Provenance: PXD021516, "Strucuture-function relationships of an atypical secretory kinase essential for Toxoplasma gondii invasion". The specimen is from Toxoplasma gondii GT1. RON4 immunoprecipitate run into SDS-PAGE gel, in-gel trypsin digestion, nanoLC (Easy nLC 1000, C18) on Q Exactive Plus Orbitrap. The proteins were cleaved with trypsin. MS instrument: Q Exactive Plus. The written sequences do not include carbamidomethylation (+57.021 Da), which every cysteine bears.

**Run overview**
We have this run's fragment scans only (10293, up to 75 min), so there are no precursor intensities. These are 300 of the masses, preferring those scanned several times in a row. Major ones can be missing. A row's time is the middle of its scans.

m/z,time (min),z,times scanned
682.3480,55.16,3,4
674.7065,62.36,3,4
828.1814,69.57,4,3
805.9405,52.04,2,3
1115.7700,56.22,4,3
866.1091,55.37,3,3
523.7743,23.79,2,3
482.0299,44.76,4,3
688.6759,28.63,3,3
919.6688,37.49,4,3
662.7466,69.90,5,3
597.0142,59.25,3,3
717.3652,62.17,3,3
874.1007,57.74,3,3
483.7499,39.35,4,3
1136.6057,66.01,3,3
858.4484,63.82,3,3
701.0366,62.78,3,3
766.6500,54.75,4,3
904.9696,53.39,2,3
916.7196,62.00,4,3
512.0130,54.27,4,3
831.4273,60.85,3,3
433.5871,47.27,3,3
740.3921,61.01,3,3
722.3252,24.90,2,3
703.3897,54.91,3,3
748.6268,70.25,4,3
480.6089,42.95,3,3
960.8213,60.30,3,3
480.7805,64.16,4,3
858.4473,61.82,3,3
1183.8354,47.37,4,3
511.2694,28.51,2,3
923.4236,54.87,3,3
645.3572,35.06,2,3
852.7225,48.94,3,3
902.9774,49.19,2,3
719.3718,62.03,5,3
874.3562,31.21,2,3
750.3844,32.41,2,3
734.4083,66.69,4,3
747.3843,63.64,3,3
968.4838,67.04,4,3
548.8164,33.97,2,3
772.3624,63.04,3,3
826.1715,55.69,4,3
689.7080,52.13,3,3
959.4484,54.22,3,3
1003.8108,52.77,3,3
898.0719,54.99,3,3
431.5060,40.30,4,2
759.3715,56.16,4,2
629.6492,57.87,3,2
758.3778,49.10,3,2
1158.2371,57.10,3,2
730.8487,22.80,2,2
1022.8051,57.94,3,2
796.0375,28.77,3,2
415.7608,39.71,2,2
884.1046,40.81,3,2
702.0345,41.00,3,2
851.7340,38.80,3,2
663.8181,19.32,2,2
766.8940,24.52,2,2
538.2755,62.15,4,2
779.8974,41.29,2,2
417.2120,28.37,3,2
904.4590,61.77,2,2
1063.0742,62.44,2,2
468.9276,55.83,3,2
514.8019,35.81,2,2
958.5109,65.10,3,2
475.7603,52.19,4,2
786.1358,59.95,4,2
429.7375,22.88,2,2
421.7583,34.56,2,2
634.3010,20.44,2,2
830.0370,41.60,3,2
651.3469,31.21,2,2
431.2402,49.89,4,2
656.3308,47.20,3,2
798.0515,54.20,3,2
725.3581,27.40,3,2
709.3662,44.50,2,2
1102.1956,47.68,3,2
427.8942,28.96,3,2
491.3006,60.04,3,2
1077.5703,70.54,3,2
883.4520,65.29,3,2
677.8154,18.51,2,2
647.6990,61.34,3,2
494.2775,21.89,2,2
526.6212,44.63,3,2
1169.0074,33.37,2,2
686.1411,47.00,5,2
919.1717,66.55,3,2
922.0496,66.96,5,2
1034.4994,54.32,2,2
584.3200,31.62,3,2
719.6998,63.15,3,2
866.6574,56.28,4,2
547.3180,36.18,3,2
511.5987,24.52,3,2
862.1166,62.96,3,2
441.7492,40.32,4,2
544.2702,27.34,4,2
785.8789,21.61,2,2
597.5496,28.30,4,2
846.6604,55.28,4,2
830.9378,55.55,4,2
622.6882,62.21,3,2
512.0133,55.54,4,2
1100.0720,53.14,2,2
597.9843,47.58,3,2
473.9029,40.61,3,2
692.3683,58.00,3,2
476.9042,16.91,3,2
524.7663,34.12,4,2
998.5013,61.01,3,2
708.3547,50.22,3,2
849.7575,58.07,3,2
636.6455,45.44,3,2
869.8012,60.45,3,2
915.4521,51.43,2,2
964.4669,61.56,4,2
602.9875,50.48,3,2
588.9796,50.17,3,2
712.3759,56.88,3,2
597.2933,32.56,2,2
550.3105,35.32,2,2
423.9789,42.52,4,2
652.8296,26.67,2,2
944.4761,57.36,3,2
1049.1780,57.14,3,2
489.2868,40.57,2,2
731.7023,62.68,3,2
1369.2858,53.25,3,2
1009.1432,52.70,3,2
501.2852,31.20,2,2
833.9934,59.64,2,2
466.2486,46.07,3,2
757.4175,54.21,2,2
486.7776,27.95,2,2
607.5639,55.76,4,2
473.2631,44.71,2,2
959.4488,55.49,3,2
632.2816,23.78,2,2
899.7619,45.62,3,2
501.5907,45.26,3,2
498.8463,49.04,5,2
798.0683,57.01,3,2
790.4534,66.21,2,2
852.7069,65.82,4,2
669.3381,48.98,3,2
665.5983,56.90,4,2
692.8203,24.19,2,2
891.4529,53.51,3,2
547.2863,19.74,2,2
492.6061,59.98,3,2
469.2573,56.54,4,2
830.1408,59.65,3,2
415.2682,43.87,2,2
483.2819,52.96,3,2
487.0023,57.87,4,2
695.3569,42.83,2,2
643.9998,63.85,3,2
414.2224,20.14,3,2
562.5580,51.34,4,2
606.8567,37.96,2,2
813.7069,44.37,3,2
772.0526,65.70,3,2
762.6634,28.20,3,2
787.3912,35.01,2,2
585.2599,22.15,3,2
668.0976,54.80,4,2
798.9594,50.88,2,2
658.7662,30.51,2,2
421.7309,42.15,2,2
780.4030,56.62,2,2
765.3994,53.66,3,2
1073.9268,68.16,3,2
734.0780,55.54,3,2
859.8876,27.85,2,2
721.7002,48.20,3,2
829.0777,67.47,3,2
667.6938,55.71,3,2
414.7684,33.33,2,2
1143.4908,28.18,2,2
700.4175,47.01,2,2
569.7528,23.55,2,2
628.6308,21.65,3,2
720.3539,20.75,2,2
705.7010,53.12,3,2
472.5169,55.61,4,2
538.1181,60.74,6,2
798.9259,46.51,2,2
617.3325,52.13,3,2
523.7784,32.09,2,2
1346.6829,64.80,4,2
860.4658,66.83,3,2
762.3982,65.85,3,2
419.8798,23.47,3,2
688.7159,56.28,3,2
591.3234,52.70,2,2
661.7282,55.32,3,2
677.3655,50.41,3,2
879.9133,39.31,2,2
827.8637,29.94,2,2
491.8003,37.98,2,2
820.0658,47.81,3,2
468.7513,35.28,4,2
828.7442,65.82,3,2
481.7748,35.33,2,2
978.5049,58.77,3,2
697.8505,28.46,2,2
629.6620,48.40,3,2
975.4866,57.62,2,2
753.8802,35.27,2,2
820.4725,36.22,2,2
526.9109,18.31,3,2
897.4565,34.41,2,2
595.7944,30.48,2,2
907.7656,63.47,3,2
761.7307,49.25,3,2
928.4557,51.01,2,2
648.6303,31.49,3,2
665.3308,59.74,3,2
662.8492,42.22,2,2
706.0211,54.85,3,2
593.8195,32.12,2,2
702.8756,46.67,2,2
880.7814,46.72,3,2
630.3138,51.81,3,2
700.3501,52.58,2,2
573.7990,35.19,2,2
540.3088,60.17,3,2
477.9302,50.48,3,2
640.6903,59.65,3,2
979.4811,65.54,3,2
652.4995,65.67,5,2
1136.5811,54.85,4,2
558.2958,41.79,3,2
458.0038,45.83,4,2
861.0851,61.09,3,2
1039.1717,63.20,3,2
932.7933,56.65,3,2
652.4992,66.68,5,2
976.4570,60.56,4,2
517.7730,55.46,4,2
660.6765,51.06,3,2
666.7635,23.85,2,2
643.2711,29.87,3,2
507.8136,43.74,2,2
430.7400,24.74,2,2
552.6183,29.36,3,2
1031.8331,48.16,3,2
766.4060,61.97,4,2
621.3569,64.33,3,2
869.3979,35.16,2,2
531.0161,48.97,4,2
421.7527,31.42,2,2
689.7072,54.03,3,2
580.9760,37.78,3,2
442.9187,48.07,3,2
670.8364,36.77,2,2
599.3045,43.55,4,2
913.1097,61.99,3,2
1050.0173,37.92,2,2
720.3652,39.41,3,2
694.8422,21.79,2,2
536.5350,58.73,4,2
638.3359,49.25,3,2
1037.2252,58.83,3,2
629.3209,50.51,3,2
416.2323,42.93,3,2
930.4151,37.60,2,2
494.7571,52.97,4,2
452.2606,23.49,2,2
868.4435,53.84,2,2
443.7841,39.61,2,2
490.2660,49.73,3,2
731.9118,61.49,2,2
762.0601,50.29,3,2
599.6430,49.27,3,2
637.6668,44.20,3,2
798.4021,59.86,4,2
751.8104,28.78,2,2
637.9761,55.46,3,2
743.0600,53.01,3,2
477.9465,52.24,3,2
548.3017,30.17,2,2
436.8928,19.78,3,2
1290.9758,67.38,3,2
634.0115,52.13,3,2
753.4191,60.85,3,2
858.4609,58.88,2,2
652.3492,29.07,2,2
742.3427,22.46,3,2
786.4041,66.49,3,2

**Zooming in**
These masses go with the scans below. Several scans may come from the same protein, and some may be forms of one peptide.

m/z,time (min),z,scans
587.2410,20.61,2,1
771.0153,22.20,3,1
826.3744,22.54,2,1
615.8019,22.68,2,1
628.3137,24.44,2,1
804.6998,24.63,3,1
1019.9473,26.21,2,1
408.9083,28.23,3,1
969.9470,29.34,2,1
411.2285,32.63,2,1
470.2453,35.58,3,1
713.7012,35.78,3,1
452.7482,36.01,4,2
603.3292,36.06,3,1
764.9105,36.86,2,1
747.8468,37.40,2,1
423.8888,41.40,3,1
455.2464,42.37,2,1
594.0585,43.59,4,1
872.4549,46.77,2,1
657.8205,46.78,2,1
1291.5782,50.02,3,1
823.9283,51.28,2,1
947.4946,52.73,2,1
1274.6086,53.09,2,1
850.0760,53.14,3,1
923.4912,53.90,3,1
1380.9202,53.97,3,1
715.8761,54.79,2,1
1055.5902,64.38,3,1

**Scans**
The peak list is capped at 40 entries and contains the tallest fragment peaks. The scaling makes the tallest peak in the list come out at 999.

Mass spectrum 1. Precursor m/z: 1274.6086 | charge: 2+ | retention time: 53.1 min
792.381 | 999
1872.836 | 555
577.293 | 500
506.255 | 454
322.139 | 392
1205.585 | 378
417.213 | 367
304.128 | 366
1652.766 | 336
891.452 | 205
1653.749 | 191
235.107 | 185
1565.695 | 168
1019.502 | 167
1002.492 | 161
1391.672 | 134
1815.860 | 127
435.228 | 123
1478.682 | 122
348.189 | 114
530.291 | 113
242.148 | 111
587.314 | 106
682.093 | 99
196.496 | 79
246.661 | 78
Leading candidate: YASILQGYSSSWWQVSQAGTSNK
Probability correct: 99%
Annotated peaks:
- b2+, 235.107
- int(LQ), 242.148
- b3-H2O+, 304.128
- b3+, 322.139
- y3+, 348.189
- b4-H2O+, 417.213
- b4+, 435.228
- y5+, 506.255
- b5-H2O+, 530.291
- y6+, 577.293
- y8+, 792.381
- y9+, 891.452
- y10-NH3+, 1002.492
- y10+, 1019.502
- y11+, 1205.585
- y12+, 1391.672
- y13+, 1478.682
- y15+, 1652.766
- y17+, 1872.836

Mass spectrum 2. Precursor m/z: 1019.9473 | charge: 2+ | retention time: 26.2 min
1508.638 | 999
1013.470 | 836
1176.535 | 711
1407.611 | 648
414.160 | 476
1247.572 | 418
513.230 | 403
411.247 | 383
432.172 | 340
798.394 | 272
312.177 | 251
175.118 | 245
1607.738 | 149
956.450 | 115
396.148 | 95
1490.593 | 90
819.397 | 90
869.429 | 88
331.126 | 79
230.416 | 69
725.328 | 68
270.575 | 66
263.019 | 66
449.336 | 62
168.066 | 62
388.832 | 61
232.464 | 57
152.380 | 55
Leading candidate: DSQTVTCAYGSASNADVHR
Probability correct: 99%
Annotated peaks:
- y1+, 175.118
- y2+, 312.177
- b3+, 331.126
- y3+, 411.247
- b4-H2O+, 414.160
- b4+, 432.172
- b5-H2O+, 513.230
- y7+, 798.394
- y8+, 869.429
- y9+, 956.450
- y10+, 1013.470
- y11+, 1176.535
- y12+, 1247.572
- y13+, 1407.611
- y14+, 1508.638
- y15+, 1607.738

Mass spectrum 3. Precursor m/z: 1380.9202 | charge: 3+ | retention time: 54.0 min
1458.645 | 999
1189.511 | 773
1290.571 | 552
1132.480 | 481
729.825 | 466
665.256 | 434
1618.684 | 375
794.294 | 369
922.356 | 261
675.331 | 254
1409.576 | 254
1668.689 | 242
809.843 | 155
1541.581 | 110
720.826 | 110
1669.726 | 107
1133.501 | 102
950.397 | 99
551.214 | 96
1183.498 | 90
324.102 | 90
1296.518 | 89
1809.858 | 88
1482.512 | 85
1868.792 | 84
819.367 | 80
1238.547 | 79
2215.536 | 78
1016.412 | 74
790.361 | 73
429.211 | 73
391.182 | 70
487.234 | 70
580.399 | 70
Leading candidate: DPTFTLDCSSDGIMQPASFTTSYCPATGPLQENCDEK
Probability correct: 90%
Annotated peaks:
- int(YC), 324.102
- y3+, 391.182
- y4+, 551.214
- y5+, 665.256
- b6+, 675.331
- y13-H2O++, 720.826
- y13++, 729.825
- b7+, 790.361
- y6+, 794.294
- y14++, 809.843
- y7+, 922.356
- b8+, 950.397
- y9+, 1132.480
- y10+, 1189.511
- y11+, 1290.571
- b12+, 1296.518
- b13+, 1409.576
- y13+, 1458.645
- y14+, 1618.684
- b15+, 1668.689
- y16+, 1868.792

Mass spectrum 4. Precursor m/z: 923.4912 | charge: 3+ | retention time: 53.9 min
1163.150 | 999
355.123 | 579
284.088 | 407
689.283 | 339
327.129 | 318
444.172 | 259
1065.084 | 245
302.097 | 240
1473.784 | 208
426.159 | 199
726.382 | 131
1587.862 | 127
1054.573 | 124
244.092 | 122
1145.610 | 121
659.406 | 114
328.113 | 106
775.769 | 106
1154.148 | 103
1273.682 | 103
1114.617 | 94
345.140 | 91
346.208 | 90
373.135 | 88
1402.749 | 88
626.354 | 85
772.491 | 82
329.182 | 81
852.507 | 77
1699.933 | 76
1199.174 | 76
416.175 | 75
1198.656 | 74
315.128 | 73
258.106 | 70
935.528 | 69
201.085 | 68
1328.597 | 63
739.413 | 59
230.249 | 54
Leading candidate: EGDAAPVGTTVALLAEKEEDISLIQAK
Probability correct: 99%
Annotated peaks:
- int(AE), 201.085
- int(GDA), 244.092
- int(DAA), 258.106
- b3-H2O+, 284.088
- b3+, 302.097
- int(GDAA), 315.128
- y3-NH3+, 329.182
- a4+, 345.140
- y3+, 346.208
- b4-H2O+, 355.123
- b4+, 373.135
- a5+, 416.175
- b5-H2O+, 426.159
- b5+, 444.172
- y6+, 659.406
- y7+, 772.491
- y17++, 935.528
- y20++, 1065.084
- y21++, 1114.617
- y10+, 1145.610
- y22-H2O++, 1154.148
- y22++, 1163.150
- y23++, 1198.656
- y11+, 1273.682
- y12+, 1402.749
- y13+, 1473.784
- y15+, 1699.933

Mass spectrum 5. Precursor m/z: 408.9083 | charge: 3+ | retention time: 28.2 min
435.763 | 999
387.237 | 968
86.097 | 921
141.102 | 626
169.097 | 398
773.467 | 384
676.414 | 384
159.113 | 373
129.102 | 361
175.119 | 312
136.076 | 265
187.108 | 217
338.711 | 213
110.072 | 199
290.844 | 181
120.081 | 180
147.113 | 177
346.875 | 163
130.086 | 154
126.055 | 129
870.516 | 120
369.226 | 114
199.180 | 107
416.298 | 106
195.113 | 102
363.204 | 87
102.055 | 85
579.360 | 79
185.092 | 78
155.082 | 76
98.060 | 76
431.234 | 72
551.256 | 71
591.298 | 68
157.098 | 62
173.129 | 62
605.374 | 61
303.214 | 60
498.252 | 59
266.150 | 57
Leading candidate: VSPAPPPYLKR
Probability correct: 99%
Annotated peaks:
- immonium L/I, 86.097
- immonium Y, 136.076
- int(SP-CO), 157.098
- a2+, 159.113
- b2-H2O+, 169.097
- y1+, 175.119
- int(SP), 185.092
- b2+, 187.108
- int(PP), 195.113
- b3-H2O+, 266.150
- y2+, 303.214
- y5++, 338.711
- y9+++, 346.875
- int(PAPP), 363.204
- y6++, 387.237
- y3+, 416.298
- y7++, 435.763
- y4+, 579.360
- y5+, 676.414
- y6+, 773.467
- y7+, 870.516

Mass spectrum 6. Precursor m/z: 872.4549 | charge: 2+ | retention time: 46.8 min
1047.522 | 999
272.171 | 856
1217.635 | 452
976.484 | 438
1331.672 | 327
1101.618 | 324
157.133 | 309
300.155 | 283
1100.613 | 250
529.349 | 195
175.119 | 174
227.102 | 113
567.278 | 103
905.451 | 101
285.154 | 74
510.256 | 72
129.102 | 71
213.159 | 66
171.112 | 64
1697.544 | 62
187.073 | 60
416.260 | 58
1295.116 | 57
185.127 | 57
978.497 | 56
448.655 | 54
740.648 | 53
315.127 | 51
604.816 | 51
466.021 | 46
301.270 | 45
Leading candidate: IGELNGIAACTDLLQR
Probability correct: 99%
Annotated peaks:
- int(IA-CO), 157.133
- b2+, 171.112
- y1+, 175.119
- int(IA), 185.127
- int(GE), 187.073
- int(LNG), 285.154
- b3+, 300.155
- y3+, 416.260
- b5-NH3+, 510.256
- y4+, 529.349
- b6-NH3+, 567.278
- y7+, 905.451
- y8+, 976.484
- y9+, 1047.522
- y11+, 1217.635
- y12+, 1331.672

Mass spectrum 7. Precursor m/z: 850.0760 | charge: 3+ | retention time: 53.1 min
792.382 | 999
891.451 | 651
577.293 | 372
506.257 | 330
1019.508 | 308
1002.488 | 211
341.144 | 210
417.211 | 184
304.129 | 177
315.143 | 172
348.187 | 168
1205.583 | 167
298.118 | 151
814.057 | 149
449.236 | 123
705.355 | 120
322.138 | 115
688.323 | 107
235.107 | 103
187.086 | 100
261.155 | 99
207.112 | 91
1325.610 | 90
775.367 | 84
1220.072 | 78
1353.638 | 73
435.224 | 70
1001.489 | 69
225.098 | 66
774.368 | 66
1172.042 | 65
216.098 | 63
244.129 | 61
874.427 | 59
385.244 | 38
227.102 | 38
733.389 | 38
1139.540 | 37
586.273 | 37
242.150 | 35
Same neutral mass as scan 1, at another charge and at about the same time. Recurring here: that scan's b4+, y3+, y5+, y6+, y8+, y9+, y10+ and y11+.
Leading candidate: YASILQGYSSSWWQVSQAGTSNK
Probability correct: 99%
Annotated peaks:
- a2+, 207.112
- int(SQ), 216.098
- b2+, 235.107
- int(LQ), 242.150
- y2-NH3+, 244.129
- y2+, 261.155
- b3-H2O+, 304.129
- int(WQ), 315.143
- b3+, 322.138
- y3+, 348.187
- int(ASIL), 385.244
- b4-H2O+, 417.211
- b4+, 435.224
- y4+, 449.236
- y5+, 506.257
- y6+, 577.293
- y7-NH3+, 688.323
- y7+, 705.355
- b7+, 733.389
- y8-H2O+, 774.368
- y8+, 792.382
- y9-NH3+, 874.427
- y9+, 891.451
- y10-H2O+, 1001.489
- y10-NH3+, 1002.488
- y10+, 1019.508
- b11-H2O+, 1139.540
- y11+, 1205.583
- b12-H2O+, 1325.610

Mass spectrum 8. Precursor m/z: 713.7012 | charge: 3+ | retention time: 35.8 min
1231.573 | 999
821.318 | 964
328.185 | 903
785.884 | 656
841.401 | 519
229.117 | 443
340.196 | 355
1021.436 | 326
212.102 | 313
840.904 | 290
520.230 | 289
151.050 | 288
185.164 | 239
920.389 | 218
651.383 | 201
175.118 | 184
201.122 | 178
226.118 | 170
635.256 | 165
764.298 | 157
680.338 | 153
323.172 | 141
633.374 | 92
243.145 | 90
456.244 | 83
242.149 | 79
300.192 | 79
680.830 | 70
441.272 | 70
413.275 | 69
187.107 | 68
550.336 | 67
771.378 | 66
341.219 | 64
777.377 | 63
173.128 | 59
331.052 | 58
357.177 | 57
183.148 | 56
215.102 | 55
Leading candidate: LDVIQPNKPLTVGEDNCAR
Probability correct: 99%
Annotated peaks:
- y1+, 175.118
- int(DV-CO), 187.107
- a2+, 201.122
- int(PN), 212.102
- int(DV), 215.102
- int(QP), 226.118
- b2+, 229.117
- int(IQ), 242.149
- int(NK), 243.145
- a3+, 300.192
- b3+, 328.185
- int(PNK), 340.196
- int(VIQ), 341.219
- a4+, 413.275
- b4+, 441.272
- int(DVIQ), 456.244
- y4+, 520.230
- int(PNKPL), 550.336
- y5+, 635.256
- b12-NH3++, 651.383
- y12++, 680.338
- y6+, 764.298
- y14-NH3++, 777.377
- y14++, 785.884
- y7+, 821.318
- y15-H2O++, 840.904
- y15-NH3++, 841.401
- y8+, 920.389
- y9+, 1021.436
- y11+, 1231.573

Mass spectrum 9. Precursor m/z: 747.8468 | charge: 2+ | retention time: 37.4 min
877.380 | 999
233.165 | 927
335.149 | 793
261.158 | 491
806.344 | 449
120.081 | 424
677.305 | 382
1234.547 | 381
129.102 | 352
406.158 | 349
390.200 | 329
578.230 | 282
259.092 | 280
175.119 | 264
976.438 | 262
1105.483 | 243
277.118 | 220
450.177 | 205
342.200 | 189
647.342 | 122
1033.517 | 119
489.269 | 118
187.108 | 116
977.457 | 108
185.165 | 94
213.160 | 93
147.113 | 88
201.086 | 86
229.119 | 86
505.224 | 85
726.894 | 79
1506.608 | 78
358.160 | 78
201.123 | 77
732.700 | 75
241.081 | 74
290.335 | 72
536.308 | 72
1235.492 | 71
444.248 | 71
Leading candidate: IFEEVAEVQDCR
Probability correct: 99%
Annotated peaks:
- immonium F, 120.081
- y1+, 175.119
- int(AE), 201.086
- int(EV-CO), 201.123
- int(EV), 229.119
- a2+, 233.165
- int(EE-H2O), 241.081
- int(EE), 259.092
- b2+, 261.158
- int(FE), 277.118
- y2+, 335.149
- int(EEV), 358.160
- b3+, 390.200
- int(FEE), 406.158
- y3+, 450.177
- int(FEEV), 505.224
- y4+, 578.230
- y5+, 677.305
- y6+, 806.344
- y7+, 877.380
- y8+, 976.438
- y9+, 1105.483
- y10+, 1234.547

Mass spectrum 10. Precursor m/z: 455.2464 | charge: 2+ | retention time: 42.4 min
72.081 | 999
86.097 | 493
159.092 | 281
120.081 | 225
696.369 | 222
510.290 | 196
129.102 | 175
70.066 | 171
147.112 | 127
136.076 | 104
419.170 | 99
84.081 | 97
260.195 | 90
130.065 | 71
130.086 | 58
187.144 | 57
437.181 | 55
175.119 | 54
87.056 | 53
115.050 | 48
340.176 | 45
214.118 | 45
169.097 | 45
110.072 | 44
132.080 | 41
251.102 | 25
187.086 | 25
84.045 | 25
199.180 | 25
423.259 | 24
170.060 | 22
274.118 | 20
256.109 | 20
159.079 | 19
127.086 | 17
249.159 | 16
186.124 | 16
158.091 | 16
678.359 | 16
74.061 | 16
Leading candidate: GGVWSYLK
Probability correct: 99%
Annotated peaks:
- immonium V, 72.081
- immonium K-NH3, 84.081
- immonium L/I, 86.097
- a2+, 87.056
- b2+, 115.050
- y1-H2O+, 129.102
- y1-NH3+, 130.086
- immonium Y, 136.076
- y1+, 147.112
- immonium W, 159.092
- a3+, 186.124
- b3+, 214.118
- int(SY), 251.102
- int(WS-H2O), 256.109
- y2+, 260.195
- int(WS), 274.118
- y5-NH3++, 340.176
- int(WSY-H2O), 419.170
- y3+, 423.259
- int(WSY), 437.181
- y4+, 510.290
- y5-H2O+, 678.359
- y5+, 696.369

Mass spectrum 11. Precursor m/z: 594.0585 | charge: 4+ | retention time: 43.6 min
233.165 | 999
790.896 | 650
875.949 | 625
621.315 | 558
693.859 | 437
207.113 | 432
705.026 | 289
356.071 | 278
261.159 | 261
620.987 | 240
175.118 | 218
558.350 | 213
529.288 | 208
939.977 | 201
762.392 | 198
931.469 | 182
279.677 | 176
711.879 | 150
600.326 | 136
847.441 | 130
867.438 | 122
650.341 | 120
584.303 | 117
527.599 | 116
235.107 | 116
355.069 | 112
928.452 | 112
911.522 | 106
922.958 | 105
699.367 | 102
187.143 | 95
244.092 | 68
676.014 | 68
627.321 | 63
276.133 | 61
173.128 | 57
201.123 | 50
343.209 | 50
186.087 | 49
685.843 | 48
Leading candidate: FLSFQGLGHSANAQELDQVRR
Probability correct: 99%
Annotated peaks:
- int(LS-CO), 173.128
- y1+, 175.118
- int(QG), 186.087
- int(LS), 201.123
- int(SF-CO), 207.113
- a2+, 233.165
- int(SF), 235.107
- int(DQ), 244.092
- b2+, 261.159
- int(FQ), 276.133
- y4++, 279.677
- y14+++, 527.599
- y4+, 558.350
- y16+++, 584.303
- b12-H2O++, 621.315
- y11++, 650.341
- y18+++, 676.014
- y12++, 693.859
- y19+++, 705.026
- y13++, 762.392
- y14++, 790.896
- y15++, 847.441
- y16-NH3++, 867.438
- y16++, 875.949
- y17-NH3++, 931.469
- y17++, 939.977

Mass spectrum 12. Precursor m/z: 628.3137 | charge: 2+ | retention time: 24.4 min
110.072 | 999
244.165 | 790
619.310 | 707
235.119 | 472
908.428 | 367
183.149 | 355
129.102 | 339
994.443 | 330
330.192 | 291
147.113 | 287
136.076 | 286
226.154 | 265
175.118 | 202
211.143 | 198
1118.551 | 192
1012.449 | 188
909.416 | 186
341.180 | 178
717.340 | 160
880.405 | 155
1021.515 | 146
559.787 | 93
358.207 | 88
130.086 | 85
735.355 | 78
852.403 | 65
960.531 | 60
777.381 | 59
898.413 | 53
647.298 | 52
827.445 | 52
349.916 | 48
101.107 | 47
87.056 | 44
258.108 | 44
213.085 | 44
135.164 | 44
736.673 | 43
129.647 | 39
Leading candidate: HPIMNAAYNPK
Probability correct: 99%
Annotated peaks:
- immonium N, 87.056
- immonium K, 101.107
- immonium H, 110.072
- y1-H2O+, 129.102
- y1-NH3+, 130.086
- immonium Y, 136.076
- y1+, 147.113
- int(PI-CO), 183.149
- int(PI), 211.143
- y2-H2O+, 226.154
- b2+, 235.119
- y2+, 244.165
- b3-H2O+, 330.192
- y3-NH3+, 341.180
- y3+, 358.207
- y10++, 559.787
- parent-H2O++, 619.310
- b6-NH3+, 647.298
- b7-H2O+, 717.340
- b7+, 735.355
- y7+, 777.381
- b8-H2O+, 880.405
- b8+, 898.413
- y8+, 908.428
- b9-H2O+, 994.443
- b9+, 1012.449
- y9+, 1021.515
- y10+, 1118.551

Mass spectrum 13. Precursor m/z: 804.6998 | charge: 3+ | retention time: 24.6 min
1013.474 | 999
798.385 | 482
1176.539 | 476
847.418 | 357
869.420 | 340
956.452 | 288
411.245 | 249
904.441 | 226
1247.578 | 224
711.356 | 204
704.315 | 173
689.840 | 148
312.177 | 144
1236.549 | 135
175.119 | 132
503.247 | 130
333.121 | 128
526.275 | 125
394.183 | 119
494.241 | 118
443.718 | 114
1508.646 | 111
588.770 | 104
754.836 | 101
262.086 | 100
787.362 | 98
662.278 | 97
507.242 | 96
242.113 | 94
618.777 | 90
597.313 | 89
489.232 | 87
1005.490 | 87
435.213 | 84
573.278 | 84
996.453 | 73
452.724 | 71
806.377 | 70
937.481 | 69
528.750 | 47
Relative to scan 2, this peptide measures about 373.20 Da heavier. The peaks in common include scan 2's y3+, y7+, y8+, y9+, y10+, y11+, y12+ and y14+. Moved by the same mass: scan 2's b3+ to 704.315 (b7+ here).
Leading candidate: ASSKDSQTVTCAYGSASNADVHR
Probability correct: 99%
Annotated peaks:
- y1+, 175.119
- int(TC), 262.086
- y2+, 312.177
- int(TCA), 333.121
- b8-H2O++, 394.183
- y3+, 411.245
- y8++, 435.213
- b9-H2O++, 443.718
- b9++, 452.724
- b5+, 489.232
- b10-H2O++, 494.241
- b10++, 503.247
- y10++, 507.242
- y4+, 526.275
- y11++, 588.770
- y5+, 597.313
- b12++, 618.777
- b7+, 704.315
- y6+, 711.356
- y14++, 754.836
- b8-H2O+, 787.362
- y7+, 798.385
- y8+, 869.420
- b9+, 904.441
- y9+, 956.452
- y10-NH3+, 996.453
- b10+, 1005.490
- y10+, 1013.474
- y11+, 1176.539
- b12+, 1236.549
- y12+, 1247.578
- y14+, 1508.646

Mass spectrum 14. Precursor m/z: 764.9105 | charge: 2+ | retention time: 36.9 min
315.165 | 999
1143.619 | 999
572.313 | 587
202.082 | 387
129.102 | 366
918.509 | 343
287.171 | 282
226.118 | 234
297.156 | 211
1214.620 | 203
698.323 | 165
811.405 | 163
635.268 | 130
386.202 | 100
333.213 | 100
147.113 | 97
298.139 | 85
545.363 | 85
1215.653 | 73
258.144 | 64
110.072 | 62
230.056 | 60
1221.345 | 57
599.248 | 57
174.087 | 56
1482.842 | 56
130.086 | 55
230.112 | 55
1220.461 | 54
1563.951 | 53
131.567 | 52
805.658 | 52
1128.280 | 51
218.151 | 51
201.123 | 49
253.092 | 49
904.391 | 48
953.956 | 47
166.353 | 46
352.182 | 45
Leading candidate: NSLAPQGCGVVISVK
Probability correct: 99%
Annotated peaks:
- y1-H2O+, 129.102
- y1-NH3+, 130.086
- y1+, 147.113
- a2+, 174.087
- int(SL), 201.123
- b2+, 202.082
- int(PQ), 226.118
- a3+, 287.171
- b3-H2O+, 297.156
- b3-NH3+, 298.139
- b3+, 315.165
- y3+, 333.213
- b4+, 386.202
- y5+, 545.363
- y11++, 572.313
- y9+, 918.509
- y11+, 1143.619

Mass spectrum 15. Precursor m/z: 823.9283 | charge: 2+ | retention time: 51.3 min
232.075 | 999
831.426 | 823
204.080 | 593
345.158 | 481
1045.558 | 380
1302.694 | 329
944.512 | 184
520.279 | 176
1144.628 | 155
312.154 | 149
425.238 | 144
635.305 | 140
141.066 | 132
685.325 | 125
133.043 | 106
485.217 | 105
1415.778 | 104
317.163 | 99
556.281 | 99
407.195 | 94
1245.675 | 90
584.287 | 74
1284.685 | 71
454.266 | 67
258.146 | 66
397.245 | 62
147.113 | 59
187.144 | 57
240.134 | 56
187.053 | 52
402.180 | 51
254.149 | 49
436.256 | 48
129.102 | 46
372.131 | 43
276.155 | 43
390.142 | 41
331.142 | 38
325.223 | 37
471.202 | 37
Leading candidate: CAIGTVTLPVDLMEK
Probability correct: 99%
Annotated peaks:
- y1-H2O+, 129.102
- a1+, 133.043
- y1+, 147.113
- a2+, 204.080
- b2+, 232.075
- y2-H2O+, 258.146
- y2+, 276.155
- int(PVD), 312.154
- a3+, 317.163
- b3+, 345.158
- b4+, 402.180
- y3+, 407.195
- int(LPVD), 425.238
- b5-H2O+, 485.217
- y4+, 520.279
- int(PVDLM), 556.281
- b6-H2O+, 584.287
- y5+, 635.305
- int(PVDLME), 685.325
- y7+, 831.426
- y8+, 944.512
- y9+, 1045.558
- y10+, 1144.628
- y11+, 1245.675
- y12-H2O+, 1284.685
- y12+, 1302.694
- y13+, 1415.778

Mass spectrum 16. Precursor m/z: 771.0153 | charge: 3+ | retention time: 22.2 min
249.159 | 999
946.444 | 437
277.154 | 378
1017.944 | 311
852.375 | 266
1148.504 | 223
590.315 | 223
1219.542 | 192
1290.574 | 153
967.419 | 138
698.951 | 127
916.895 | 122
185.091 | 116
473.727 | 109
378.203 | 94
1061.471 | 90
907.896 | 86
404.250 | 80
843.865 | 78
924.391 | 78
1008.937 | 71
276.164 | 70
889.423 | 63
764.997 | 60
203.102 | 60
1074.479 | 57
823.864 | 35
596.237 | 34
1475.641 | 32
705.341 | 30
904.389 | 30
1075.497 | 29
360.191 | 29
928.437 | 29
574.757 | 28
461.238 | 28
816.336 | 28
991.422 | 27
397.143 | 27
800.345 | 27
Leading candidate: YLTTEGGNGQAASDGPSDGEKEK
Probability correct: 99%
Annotated peaks:
- int(PS), 185.091
- int(TT), 203.102
- a2+, 249.159
- b2+, 277.154
- b3-H2O+, 360.191
- b3+, 378.203
- y3+, 404.250
- b4-H2O+, 461.238
- y9++, 473.727
- y11++, 574.757
- y5+, 590.315
- y6+, 705.341
- y17++, 823.864
- y18-NH3++, 843.865
- y18++, 852.375
- y8+, 889.423
- y19-H2O++, 907.896
- y19++, 916.895
- y9-H2O+, 928.437
- y9+, 946.444
- y20++, 967.419
- y21-H2O++, 1008.937
- y21++, 1017.944
- y10+, 1061.471
- y22++, 1074.479
- y11+, 1148.504
- y12+, 1219.542
- y13+, 1290.574

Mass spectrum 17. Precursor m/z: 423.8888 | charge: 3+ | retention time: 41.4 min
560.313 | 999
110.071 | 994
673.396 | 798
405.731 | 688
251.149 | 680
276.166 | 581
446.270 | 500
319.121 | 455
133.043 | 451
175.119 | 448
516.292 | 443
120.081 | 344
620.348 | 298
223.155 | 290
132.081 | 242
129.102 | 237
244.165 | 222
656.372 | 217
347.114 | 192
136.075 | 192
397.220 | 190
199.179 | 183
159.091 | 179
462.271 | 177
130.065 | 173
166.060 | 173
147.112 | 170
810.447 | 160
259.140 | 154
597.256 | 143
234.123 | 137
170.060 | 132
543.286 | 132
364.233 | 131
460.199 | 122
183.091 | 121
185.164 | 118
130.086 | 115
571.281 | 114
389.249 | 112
Leading candidate: CWLHLNGITR
Probability correct: 99%
Annotated peaks:
- immonium H, 110.071
- a1+, 133.043
- immonium W, 159.091
- y1+, 175.119
- int(LH-CO), 223.155
- int(LH), 251.149
- y2-NH3+, 259.140
- y2+, 276.166
- a2+, 319.121
- b2+, 347.114
- int(LHL), 364.233
- y3+, 389.249
- y7-NH3++, 397.220
- y7++, 405.731
- y4+, 446.270
- b3+, 460.199
- y8++, 462.271
- y5-NH3+, 543.286
- y5+, 560.313
- b4+, 597.256
- y6-NH3+, 656.372
- y6+, 673.396
- y7+, 810.447

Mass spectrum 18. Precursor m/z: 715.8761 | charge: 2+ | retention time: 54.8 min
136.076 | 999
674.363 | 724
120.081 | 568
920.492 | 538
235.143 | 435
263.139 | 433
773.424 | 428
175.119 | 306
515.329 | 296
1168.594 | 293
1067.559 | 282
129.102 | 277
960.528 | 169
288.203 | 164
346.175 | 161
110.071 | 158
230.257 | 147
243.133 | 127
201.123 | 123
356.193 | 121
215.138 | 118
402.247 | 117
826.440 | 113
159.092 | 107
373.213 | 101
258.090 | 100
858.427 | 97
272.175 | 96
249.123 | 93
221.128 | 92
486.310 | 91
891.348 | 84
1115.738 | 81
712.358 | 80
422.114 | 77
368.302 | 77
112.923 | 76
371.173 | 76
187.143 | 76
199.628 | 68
Leading candidate: VYTFFVGMLPTR
Probability correct: 99%
Annotated peaks:
- immonium F, 120.081
- immonium Y, 136.076
- y1+, 175.119
- int(TF-CO), 221.128
- a2+, 235.143
- int(TF), 249.123
- b2+, 263.139
- b3-H2O+, 346.175
- y3-NH3+, 356.193
- y3+, 373.213
- y4+, 486.310
- y6+, 674.363
- y7+, 773.424
- y8+, 920.492
- y9+, 1067.559
- y10+, 1168.594

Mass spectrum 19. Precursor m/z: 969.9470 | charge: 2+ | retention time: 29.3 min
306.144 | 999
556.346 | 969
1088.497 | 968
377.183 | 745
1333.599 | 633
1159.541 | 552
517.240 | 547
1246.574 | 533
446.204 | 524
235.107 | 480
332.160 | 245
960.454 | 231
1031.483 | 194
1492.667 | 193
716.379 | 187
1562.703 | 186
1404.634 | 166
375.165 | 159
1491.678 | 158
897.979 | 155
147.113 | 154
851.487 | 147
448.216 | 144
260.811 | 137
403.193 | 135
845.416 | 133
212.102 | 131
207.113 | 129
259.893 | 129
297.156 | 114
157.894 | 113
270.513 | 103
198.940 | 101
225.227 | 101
Leading candidate: AYAAASASSAGADECPQALK
Probability correct: 99%
Annotated peaks:
- y1+, 147.113
- a2+, 207.113
- b2+, 235.107
- int(PQA), 297.156
- b3+, 306.144
- b4+, 377.183
- b5+, 448.216
- b6-H2O+, 517.240
- y5+, 556.346
- y6+, 716.379
- y7+, 845.416
- y8+, 960.454
- y9+, 1031.483
- y10+, 1088.497
- y11+, 1159.541
- y12+, 1246.574
- y13+, 1333.599
- y14+, 1404.634
- y15+, 1491.678
- y16+, 1562.703

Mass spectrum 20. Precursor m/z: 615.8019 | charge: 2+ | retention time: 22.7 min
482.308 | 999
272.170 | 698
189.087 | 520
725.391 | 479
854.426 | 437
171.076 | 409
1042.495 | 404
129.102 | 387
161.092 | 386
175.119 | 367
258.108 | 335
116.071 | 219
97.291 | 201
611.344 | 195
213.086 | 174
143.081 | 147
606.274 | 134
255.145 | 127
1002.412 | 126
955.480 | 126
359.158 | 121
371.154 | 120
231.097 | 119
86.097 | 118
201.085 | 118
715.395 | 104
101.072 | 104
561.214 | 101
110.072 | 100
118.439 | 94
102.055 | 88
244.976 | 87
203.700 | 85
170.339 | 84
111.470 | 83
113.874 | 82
Leading candidate: STSTENEPIPR
Probability correct: 99%
Annotated peaks:
- immonium L/I, 86.097
- immonium E, 102.055
- a2+, 161.092
- b2-H2O+, 171.076
- y1+, 175.119
- b2+, 189.087
- int(TE-H2O), 213.086
- int(TE), 231.097
- y2-NH3+, 255.145
- b3-H2O+, 258.108
- y2+, 272.170
- b4-H2O+, 359.158
- y4+, 482.308
- y5+, 611.344
- y6+, 725.391
- y7+, 854.426
- y8+, 955.480

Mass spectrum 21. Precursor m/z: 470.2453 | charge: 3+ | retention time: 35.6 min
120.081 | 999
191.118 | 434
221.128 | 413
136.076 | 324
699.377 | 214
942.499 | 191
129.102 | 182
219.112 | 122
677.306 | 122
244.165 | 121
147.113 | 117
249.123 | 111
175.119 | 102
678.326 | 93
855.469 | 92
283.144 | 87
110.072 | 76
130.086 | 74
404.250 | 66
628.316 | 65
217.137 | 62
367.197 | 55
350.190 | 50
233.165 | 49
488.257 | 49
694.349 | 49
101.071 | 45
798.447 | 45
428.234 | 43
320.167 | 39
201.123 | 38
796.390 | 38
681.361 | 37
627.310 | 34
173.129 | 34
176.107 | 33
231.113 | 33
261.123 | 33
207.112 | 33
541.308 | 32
Leading candidate: AFTFSGVGTHSGIK
Probability correct: 99%
Annotated peaks:
- immonium H, 110.072
- immonium F, 120.081
- y1-H2O+, 129.102
- y1-NH3+, 130.086
- y1+, 147.113
- a2+, 191.118
- b2+, 219.112
- int(FT-CO), 221.128
- int(FT-H2O), 231.113
- int(FT), 249.123
- y7++, 350.190
- y4+, 404.250
- y9++, 428.234
- y5+, 541.308
- y7-H2O+, 681.361
- y7+, 699.377
- y8+, 798.447
- y9+, 855.469
- y10+, 942.499

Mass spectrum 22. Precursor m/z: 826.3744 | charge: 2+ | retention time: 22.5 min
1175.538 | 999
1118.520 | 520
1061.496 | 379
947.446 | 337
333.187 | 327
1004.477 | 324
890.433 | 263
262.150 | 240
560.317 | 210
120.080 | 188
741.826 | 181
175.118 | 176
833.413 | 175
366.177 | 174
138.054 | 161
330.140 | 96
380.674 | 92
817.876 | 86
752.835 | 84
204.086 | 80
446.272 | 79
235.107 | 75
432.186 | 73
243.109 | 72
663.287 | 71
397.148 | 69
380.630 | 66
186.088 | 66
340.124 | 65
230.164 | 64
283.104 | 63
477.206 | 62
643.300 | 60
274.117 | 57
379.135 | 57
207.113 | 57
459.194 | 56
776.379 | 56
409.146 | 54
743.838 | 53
Leading candidate: FSGGQGGGGGGGSENLASR
Probability correct: 99%
Annotated peaks:
- immonium F, 120.080
- y1+, 175.118
- int(GQ), 186.088
- a2+, 207.113
- b2+, 235.107
- int(GGQ), 243.109
- y2+, 262.150
- b3-H2O+, 274.117
- int(SGGQ), 330.140
- y3+, 333.187
- y4+, 446.272
- b5-H2O+, 459.194
- b5+, 477.206
- y5+, 560.317
- y15-H2O++, 643.300
- y18-H2O++, 743.838
- y18++, 752.835
- y7+, 776.379
- y8+, 833.413
- y9+, 890.433
- y10+, 947.446
- y11+, 1004.477
- y12+, 1061.496
- y13+, 1118.520
- y14+, 1175.538

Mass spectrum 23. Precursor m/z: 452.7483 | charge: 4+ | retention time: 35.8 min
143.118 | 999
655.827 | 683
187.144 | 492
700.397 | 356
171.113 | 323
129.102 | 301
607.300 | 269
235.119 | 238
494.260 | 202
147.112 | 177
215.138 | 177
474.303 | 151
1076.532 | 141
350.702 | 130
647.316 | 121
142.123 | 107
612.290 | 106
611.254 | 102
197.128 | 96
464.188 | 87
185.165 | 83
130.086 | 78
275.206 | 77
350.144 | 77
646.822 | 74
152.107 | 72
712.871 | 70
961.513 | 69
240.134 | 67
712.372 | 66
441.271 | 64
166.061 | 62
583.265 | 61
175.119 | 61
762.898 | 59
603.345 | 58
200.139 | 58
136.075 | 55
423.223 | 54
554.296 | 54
Leading candidate: AVLTIPHDNFPEAQKK
Probability correct: 99%
Annotated peaks:
- y1-H2O+, 129.102
- y1-NH3+, 130.086
- a2+, 143.118
- y1+, 147.112
- b2+, 171.113
- int(LT-CO), 187.144
- int(LT-H2O), 197.128
- int(LT), 215.138
- int(PH), 235.119
- y2+, 275.206
- int(PHD), 350.144
- y6++, 350.702
- int(PHDN), 464.188
- y4+, 474.303
- int(PEAQK), 554.296
- y5+, 603.345
- y10++, 607.300
- int(PHDNF), 611.254
- y11-H2O++, 646.822
- y11-NH3++, 647.316
- y11++, 655.827
- y6+, 700.397
- y12++, 712.372
- y12++ 13C, 712.871
- y13++, 762.898
- b9+, 961.513
- y9+, 1076.532

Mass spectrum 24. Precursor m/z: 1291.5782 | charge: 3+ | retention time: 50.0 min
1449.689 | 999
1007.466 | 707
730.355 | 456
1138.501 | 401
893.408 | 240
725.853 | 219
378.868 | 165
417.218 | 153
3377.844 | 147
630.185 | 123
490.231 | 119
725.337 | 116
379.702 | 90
Leading candidate: SKYEPELGFIEAEQDENEEDAPTLMNYGNAAGGQR
Probability correct: 60%
Lower-ranked matches: another sequence or form, 40%
Annotated peaks:
- y4+, 417.218
- b4-H2O+, 490.231
- y14++, 725.337
- y8+, 730.355
- y9+, 893.408
- y10+, 1007.466
- y11+, 1138.501
- y14+, 1449.689

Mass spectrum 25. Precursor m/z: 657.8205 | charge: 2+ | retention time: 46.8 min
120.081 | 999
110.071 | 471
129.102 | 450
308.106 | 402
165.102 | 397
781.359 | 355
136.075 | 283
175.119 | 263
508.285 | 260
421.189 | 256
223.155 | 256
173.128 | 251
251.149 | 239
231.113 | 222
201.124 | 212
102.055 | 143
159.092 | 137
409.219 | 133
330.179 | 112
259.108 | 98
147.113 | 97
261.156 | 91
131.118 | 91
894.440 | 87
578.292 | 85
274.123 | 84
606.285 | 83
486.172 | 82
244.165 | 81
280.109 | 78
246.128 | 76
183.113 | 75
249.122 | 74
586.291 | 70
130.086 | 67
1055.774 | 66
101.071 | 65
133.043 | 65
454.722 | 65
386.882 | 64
Leading candidate: FCLICNFVNK
Probability correct: 99%
Annotated peaks:
- immonium F, 120.081
- y1-H2O+, 129.102
- y1-NH3+, 130.086
- immonium C(cam), 133.043
- y1+, 147.113
- y2+, 261.156
- a2+, 280.109
- b2+, 308.106
- b3+, 421.189
- y6+, 781.359
- y7+, 894.440

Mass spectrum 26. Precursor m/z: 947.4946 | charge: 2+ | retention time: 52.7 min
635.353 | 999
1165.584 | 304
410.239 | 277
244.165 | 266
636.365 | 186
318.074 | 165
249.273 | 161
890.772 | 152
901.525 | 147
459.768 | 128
Leading candidate: GVGTIMAVGGTESVPFFPK
Probability correct: 60%
Lower-ranked matches: another sequence or form, 40%
Annotated peaks:
- y2+, 244.165
- b5-H2O+, 410.239
- y5+, 635.353
- y11+, 1165.584

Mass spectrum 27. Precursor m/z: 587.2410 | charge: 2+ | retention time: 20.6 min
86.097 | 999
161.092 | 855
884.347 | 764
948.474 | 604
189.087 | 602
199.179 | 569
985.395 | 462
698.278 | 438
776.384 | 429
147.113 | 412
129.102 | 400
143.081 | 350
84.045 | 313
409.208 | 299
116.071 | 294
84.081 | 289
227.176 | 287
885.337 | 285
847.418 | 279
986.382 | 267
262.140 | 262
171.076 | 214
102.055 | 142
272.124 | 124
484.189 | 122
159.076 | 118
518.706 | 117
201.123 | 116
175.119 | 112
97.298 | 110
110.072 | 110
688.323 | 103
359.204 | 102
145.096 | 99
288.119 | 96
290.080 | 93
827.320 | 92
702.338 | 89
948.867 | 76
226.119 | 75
Leading candidate: TSTGECEFDK
Probability correct: 99%
Annotated peaks:
- immonium E-H2O, 84.045
- immonium K-NH3, 84.081
- immonium E, 102.055
- y1-H2O+, 129.102
- y1+, 147.113
- int(TG), 159.076
- a2+, 161.092
- b2-H2O+, 171.076
- b2+, 189.087
- y2+, 262.140
- b3-H2O+, 272.124
- int(TGE), 288.119
- int(EC), 290.080
- y3+, 409.208
- y8-H2O++, 484.189
- y5+, 698.278
- y6+, 827.320
- y7+, 884.347
- y8+, 985.395

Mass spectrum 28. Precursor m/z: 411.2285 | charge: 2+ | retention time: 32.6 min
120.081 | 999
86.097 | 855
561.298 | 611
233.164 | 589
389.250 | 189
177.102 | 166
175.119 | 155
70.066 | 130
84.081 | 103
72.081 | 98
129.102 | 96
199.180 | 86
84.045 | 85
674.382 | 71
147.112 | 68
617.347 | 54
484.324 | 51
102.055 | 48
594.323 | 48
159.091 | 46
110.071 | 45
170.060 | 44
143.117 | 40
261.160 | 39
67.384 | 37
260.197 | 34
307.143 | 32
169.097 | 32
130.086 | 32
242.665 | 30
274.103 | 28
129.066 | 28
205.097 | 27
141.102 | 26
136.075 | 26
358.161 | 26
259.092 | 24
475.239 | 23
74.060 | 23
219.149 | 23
Leading candidate: FLKDGNK
Probability correct: 70%
Lower-ranked matches: FIGDTLR, 5%; another sequence or form, 25%
Annotated peaks (top candidate):
- immonium K-NH3, 84.081
- immonium L/I, 86.097
- immonium F, 120.081
- y1-H2O+, 129.102
- y1-NH3+, 130.086
- y1+, 147.112
- a2+, 233.164
- b2+, 261.160
- b3+, 389.250
- b5+, 561.298
- y6+, 674.382

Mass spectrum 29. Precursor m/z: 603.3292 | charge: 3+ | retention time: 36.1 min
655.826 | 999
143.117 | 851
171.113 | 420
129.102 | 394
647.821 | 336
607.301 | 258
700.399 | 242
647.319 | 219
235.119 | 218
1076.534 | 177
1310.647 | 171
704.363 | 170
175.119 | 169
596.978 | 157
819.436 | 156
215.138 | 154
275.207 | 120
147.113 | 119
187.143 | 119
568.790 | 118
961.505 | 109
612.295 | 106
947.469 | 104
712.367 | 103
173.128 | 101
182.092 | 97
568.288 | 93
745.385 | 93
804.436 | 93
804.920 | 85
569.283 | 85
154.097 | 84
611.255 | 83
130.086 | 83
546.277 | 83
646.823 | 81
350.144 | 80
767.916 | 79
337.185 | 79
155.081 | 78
Same neutral mass as scan 23, in a different charge state and at about the same time. Shared peaks include that scan's b9+, y1+, y2+, y6+, y9+, y10++, y11++ and y12++.
Leading candidate: AVLTIPHDNFPEAQKK
Probability correct: 99%
Annotated peaks:
- y1-H2O+, 129.102
- y1-NH3+, 130.086
- a2+, 143.117
- y1+, 147.113
- b2+, 171.113
- int(LT-CO), 187.143
- int(LT), 215.138
- int(PH), 235.119
- y2+, 275.207
- int(PHD), 350.144
- b10-NH3++, 546.277
- y10++, 607.301
- int(PHDNF), 611.255
- y11-H2O++, 646.823
- y11-NH3++, 647.319
- y11-NH3++ 13C, 647.821
- y11++, 655.826
- y6+, 700.399
- y12++, 712.367
- y14++, 819.436
- b9+, 961.505
- y9+, 1076.534
- y11+, 1310.647

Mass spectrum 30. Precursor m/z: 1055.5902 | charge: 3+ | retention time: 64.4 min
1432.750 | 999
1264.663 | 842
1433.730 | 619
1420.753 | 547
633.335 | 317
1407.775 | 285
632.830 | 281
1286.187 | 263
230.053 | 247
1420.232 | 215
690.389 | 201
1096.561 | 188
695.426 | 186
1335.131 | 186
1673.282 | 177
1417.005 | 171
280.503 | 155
Leading candidate: VILPTAPVRPVTLNGGFPAPAWTDIFSLSK
Probability correct: 60%
Lower-ranked matches: another sequence or form, 40%
Annotated peaks:
- y11++, 632.830
- y11++ 13C, 633.335
- y9+, 1096.561
- y11+, 1264.663
- y13+, 1432.750

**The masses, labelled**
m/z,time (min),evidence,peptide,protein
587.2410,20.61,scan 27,TSTGECEFDK,Putative sortilin (S7UPZ2)
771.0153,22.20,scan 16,YLTTEGGNGQAASDGPSDGEKEK,CS domain-containing protein (S7UP94)
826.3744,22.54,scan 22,FSGGQGGGGGGGSENLASR,KH domain protein (S7UUK8)
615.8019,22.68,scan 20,STSTENEPIPR,Putative sortilin (S7UPZ2)
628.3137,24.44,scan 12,HPIMNAAYNPK,Dihydrolipoamide acetyltransferase component of pyruvate dehydrogenase complex (S7UTU2)
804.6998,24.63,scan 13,ASSKDSQTVTCAYGSASNADVHR,SAG-related sequence SRS51 (S7W107)
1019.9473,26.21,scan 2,DSQTVTCAYGSASNADVHR,SAG-related sequence SRS51 (S7W107)
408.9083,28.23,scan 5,VSPAPPPYLKR,Dihydrolipoamide acetyltransferase component of pyruvate dehydrogenase complex (S7UTU2)
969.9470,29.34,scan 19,AYAAASASSAGADECPQALK,Dolichyl-diphosphooligosaccharide--protein glycosyltransferase (S7WA79)
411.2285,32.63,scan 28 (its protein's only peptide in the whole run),FLKDGNK (uncertain),"Bromodomain-containing protein (S7W7C2), if the peptide is right (rests on one peptide)"
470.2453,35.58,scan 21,AFTFSGVGTHSGIK,CS domain-containing protein (S7UP94)
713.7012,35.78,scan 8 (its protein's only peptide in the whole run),LDVIQPNKPLTVGEDNCAR,"WD domain, G-beta repeat-containing protein (A0A125YMJ9) (rests on one peptide)"
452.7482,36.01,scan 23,AVLTIPHDNFPEAQKK,SAG-related sequence SRS51 (S7W107)
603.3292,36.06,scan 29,AVLTIPHDNFPEAQKK,SAG-related sequence SRS51 (S7W107)
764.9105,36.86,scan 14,NSLAPQGCGVVISVK,SAG-related sequence SRS44 (S7VP87)
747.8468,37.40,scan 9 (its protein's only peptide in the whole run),IFEEVAEVQDCR,DEAD/DEAH box helicase domain-containing protein (S7UNJ3) (rests on one peptide)
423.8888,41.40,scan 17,CWLHLNGITR,Putative sortilin (S7UPZ2)
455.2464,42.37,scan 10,GGVWSYLK,Putative sortilin (S7UPZ2)
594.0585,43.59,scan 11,FLSFQGLGHSANAQELDQVRR,Phospholipase/carboxylesterase (S7W616)
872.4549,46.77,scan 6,IGELNGIAACTDLLQR,Putative anonymous antigen-1 (S7W1P0)
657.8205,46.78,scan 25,FCLICNFVNK,"Putative replication factor C, subunit 5 (S7VWW6)"
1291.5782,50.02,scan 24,SKYEPELGFIEAEQDENEEDAPTLMNYGNAAGGQR (uncertain),"Putative sortilin (S7UPZ2), if the peptide is right"
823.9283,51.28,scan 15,CAIGTVTLPVDLMEK,SAG-related sequence SRS51 (S7W107)
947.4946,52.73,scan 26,GVGTIMAVGGTESVPFFPK (uncertain),"Dihydrolipoamide acetyltransferase component of pyruvate dehydrogenase complex (S7UTU2), if the peptide is right"
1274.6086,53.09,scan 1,YASILQGYSSSWWQVSQAGTSNK,SAG-related sequence SRS51 (S7W107)
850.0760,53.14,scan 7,YASILQGYSSSWWQVSQAGTSNK,SAG-related sequence SRS51 (S7W107)
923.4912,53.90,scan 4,EGDAAPVGTTVALLAEKEEDISLIQAK,Dihydrolipoamide acetyltransferase component of pyruvate dehydrogenase complex (S7UTU2)
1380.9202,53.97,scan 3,DPTFTLDCSSDGIMQPASFTTSYCPATGPLQENCDEK,SAG-related sequence SRS51 (S7W107)
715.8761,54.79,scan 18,VYTFFVGMLPTR,SAG-related sequence SRS44 (S7VP87)
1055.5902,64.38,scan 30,VILPTAPVRPVTLNGGFPAPAWTDIFSLSK (uncertain),"Phospholipase/carboxylesterase (S7W616), if the peptide is right"

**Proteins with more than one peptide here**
- Scans 1, 2, 3, 7, 13, 15, 23 and 29: 6 peptides of SAG-related sequence SRS51 (TGGT1_308840, S7W107). These scans cover residues 106-120, 204-226 and 233-308 of its 360 residues.
- Scans 4, 5 and 12: 3 peptides of Dihydrolipoamide acetyltransferase component of pyruvate dehydrogenase complex (TGGT1_206610, S7UTU2). These scans cover residues 195-221, 567-577 and 763-773 of its 929 residues. Scan 26 may belong here too.
- Scans 10, 17, 20 and 27: 4 peptides of Putative sortilin (TGGT1_290160, S7UPZ2). These scans cover residues 446-455, 529-536, 554-563 and 1009-1019 of its 1033 residues. Scan 24 may belong here too.
- Scans 14 and 18: 2 peptides of SAG-related sequence SRS44 (TGGT1_264660, S7VP87). These scans cover residues 373-384 and 395-409 of its 2359 residues.
- Scans 16 and 21: 2 peptides of CS domain-containing protein (TGGT1_290730, S7UP94). These scans cover residues 255-268 and 347-369 of its 377 residues.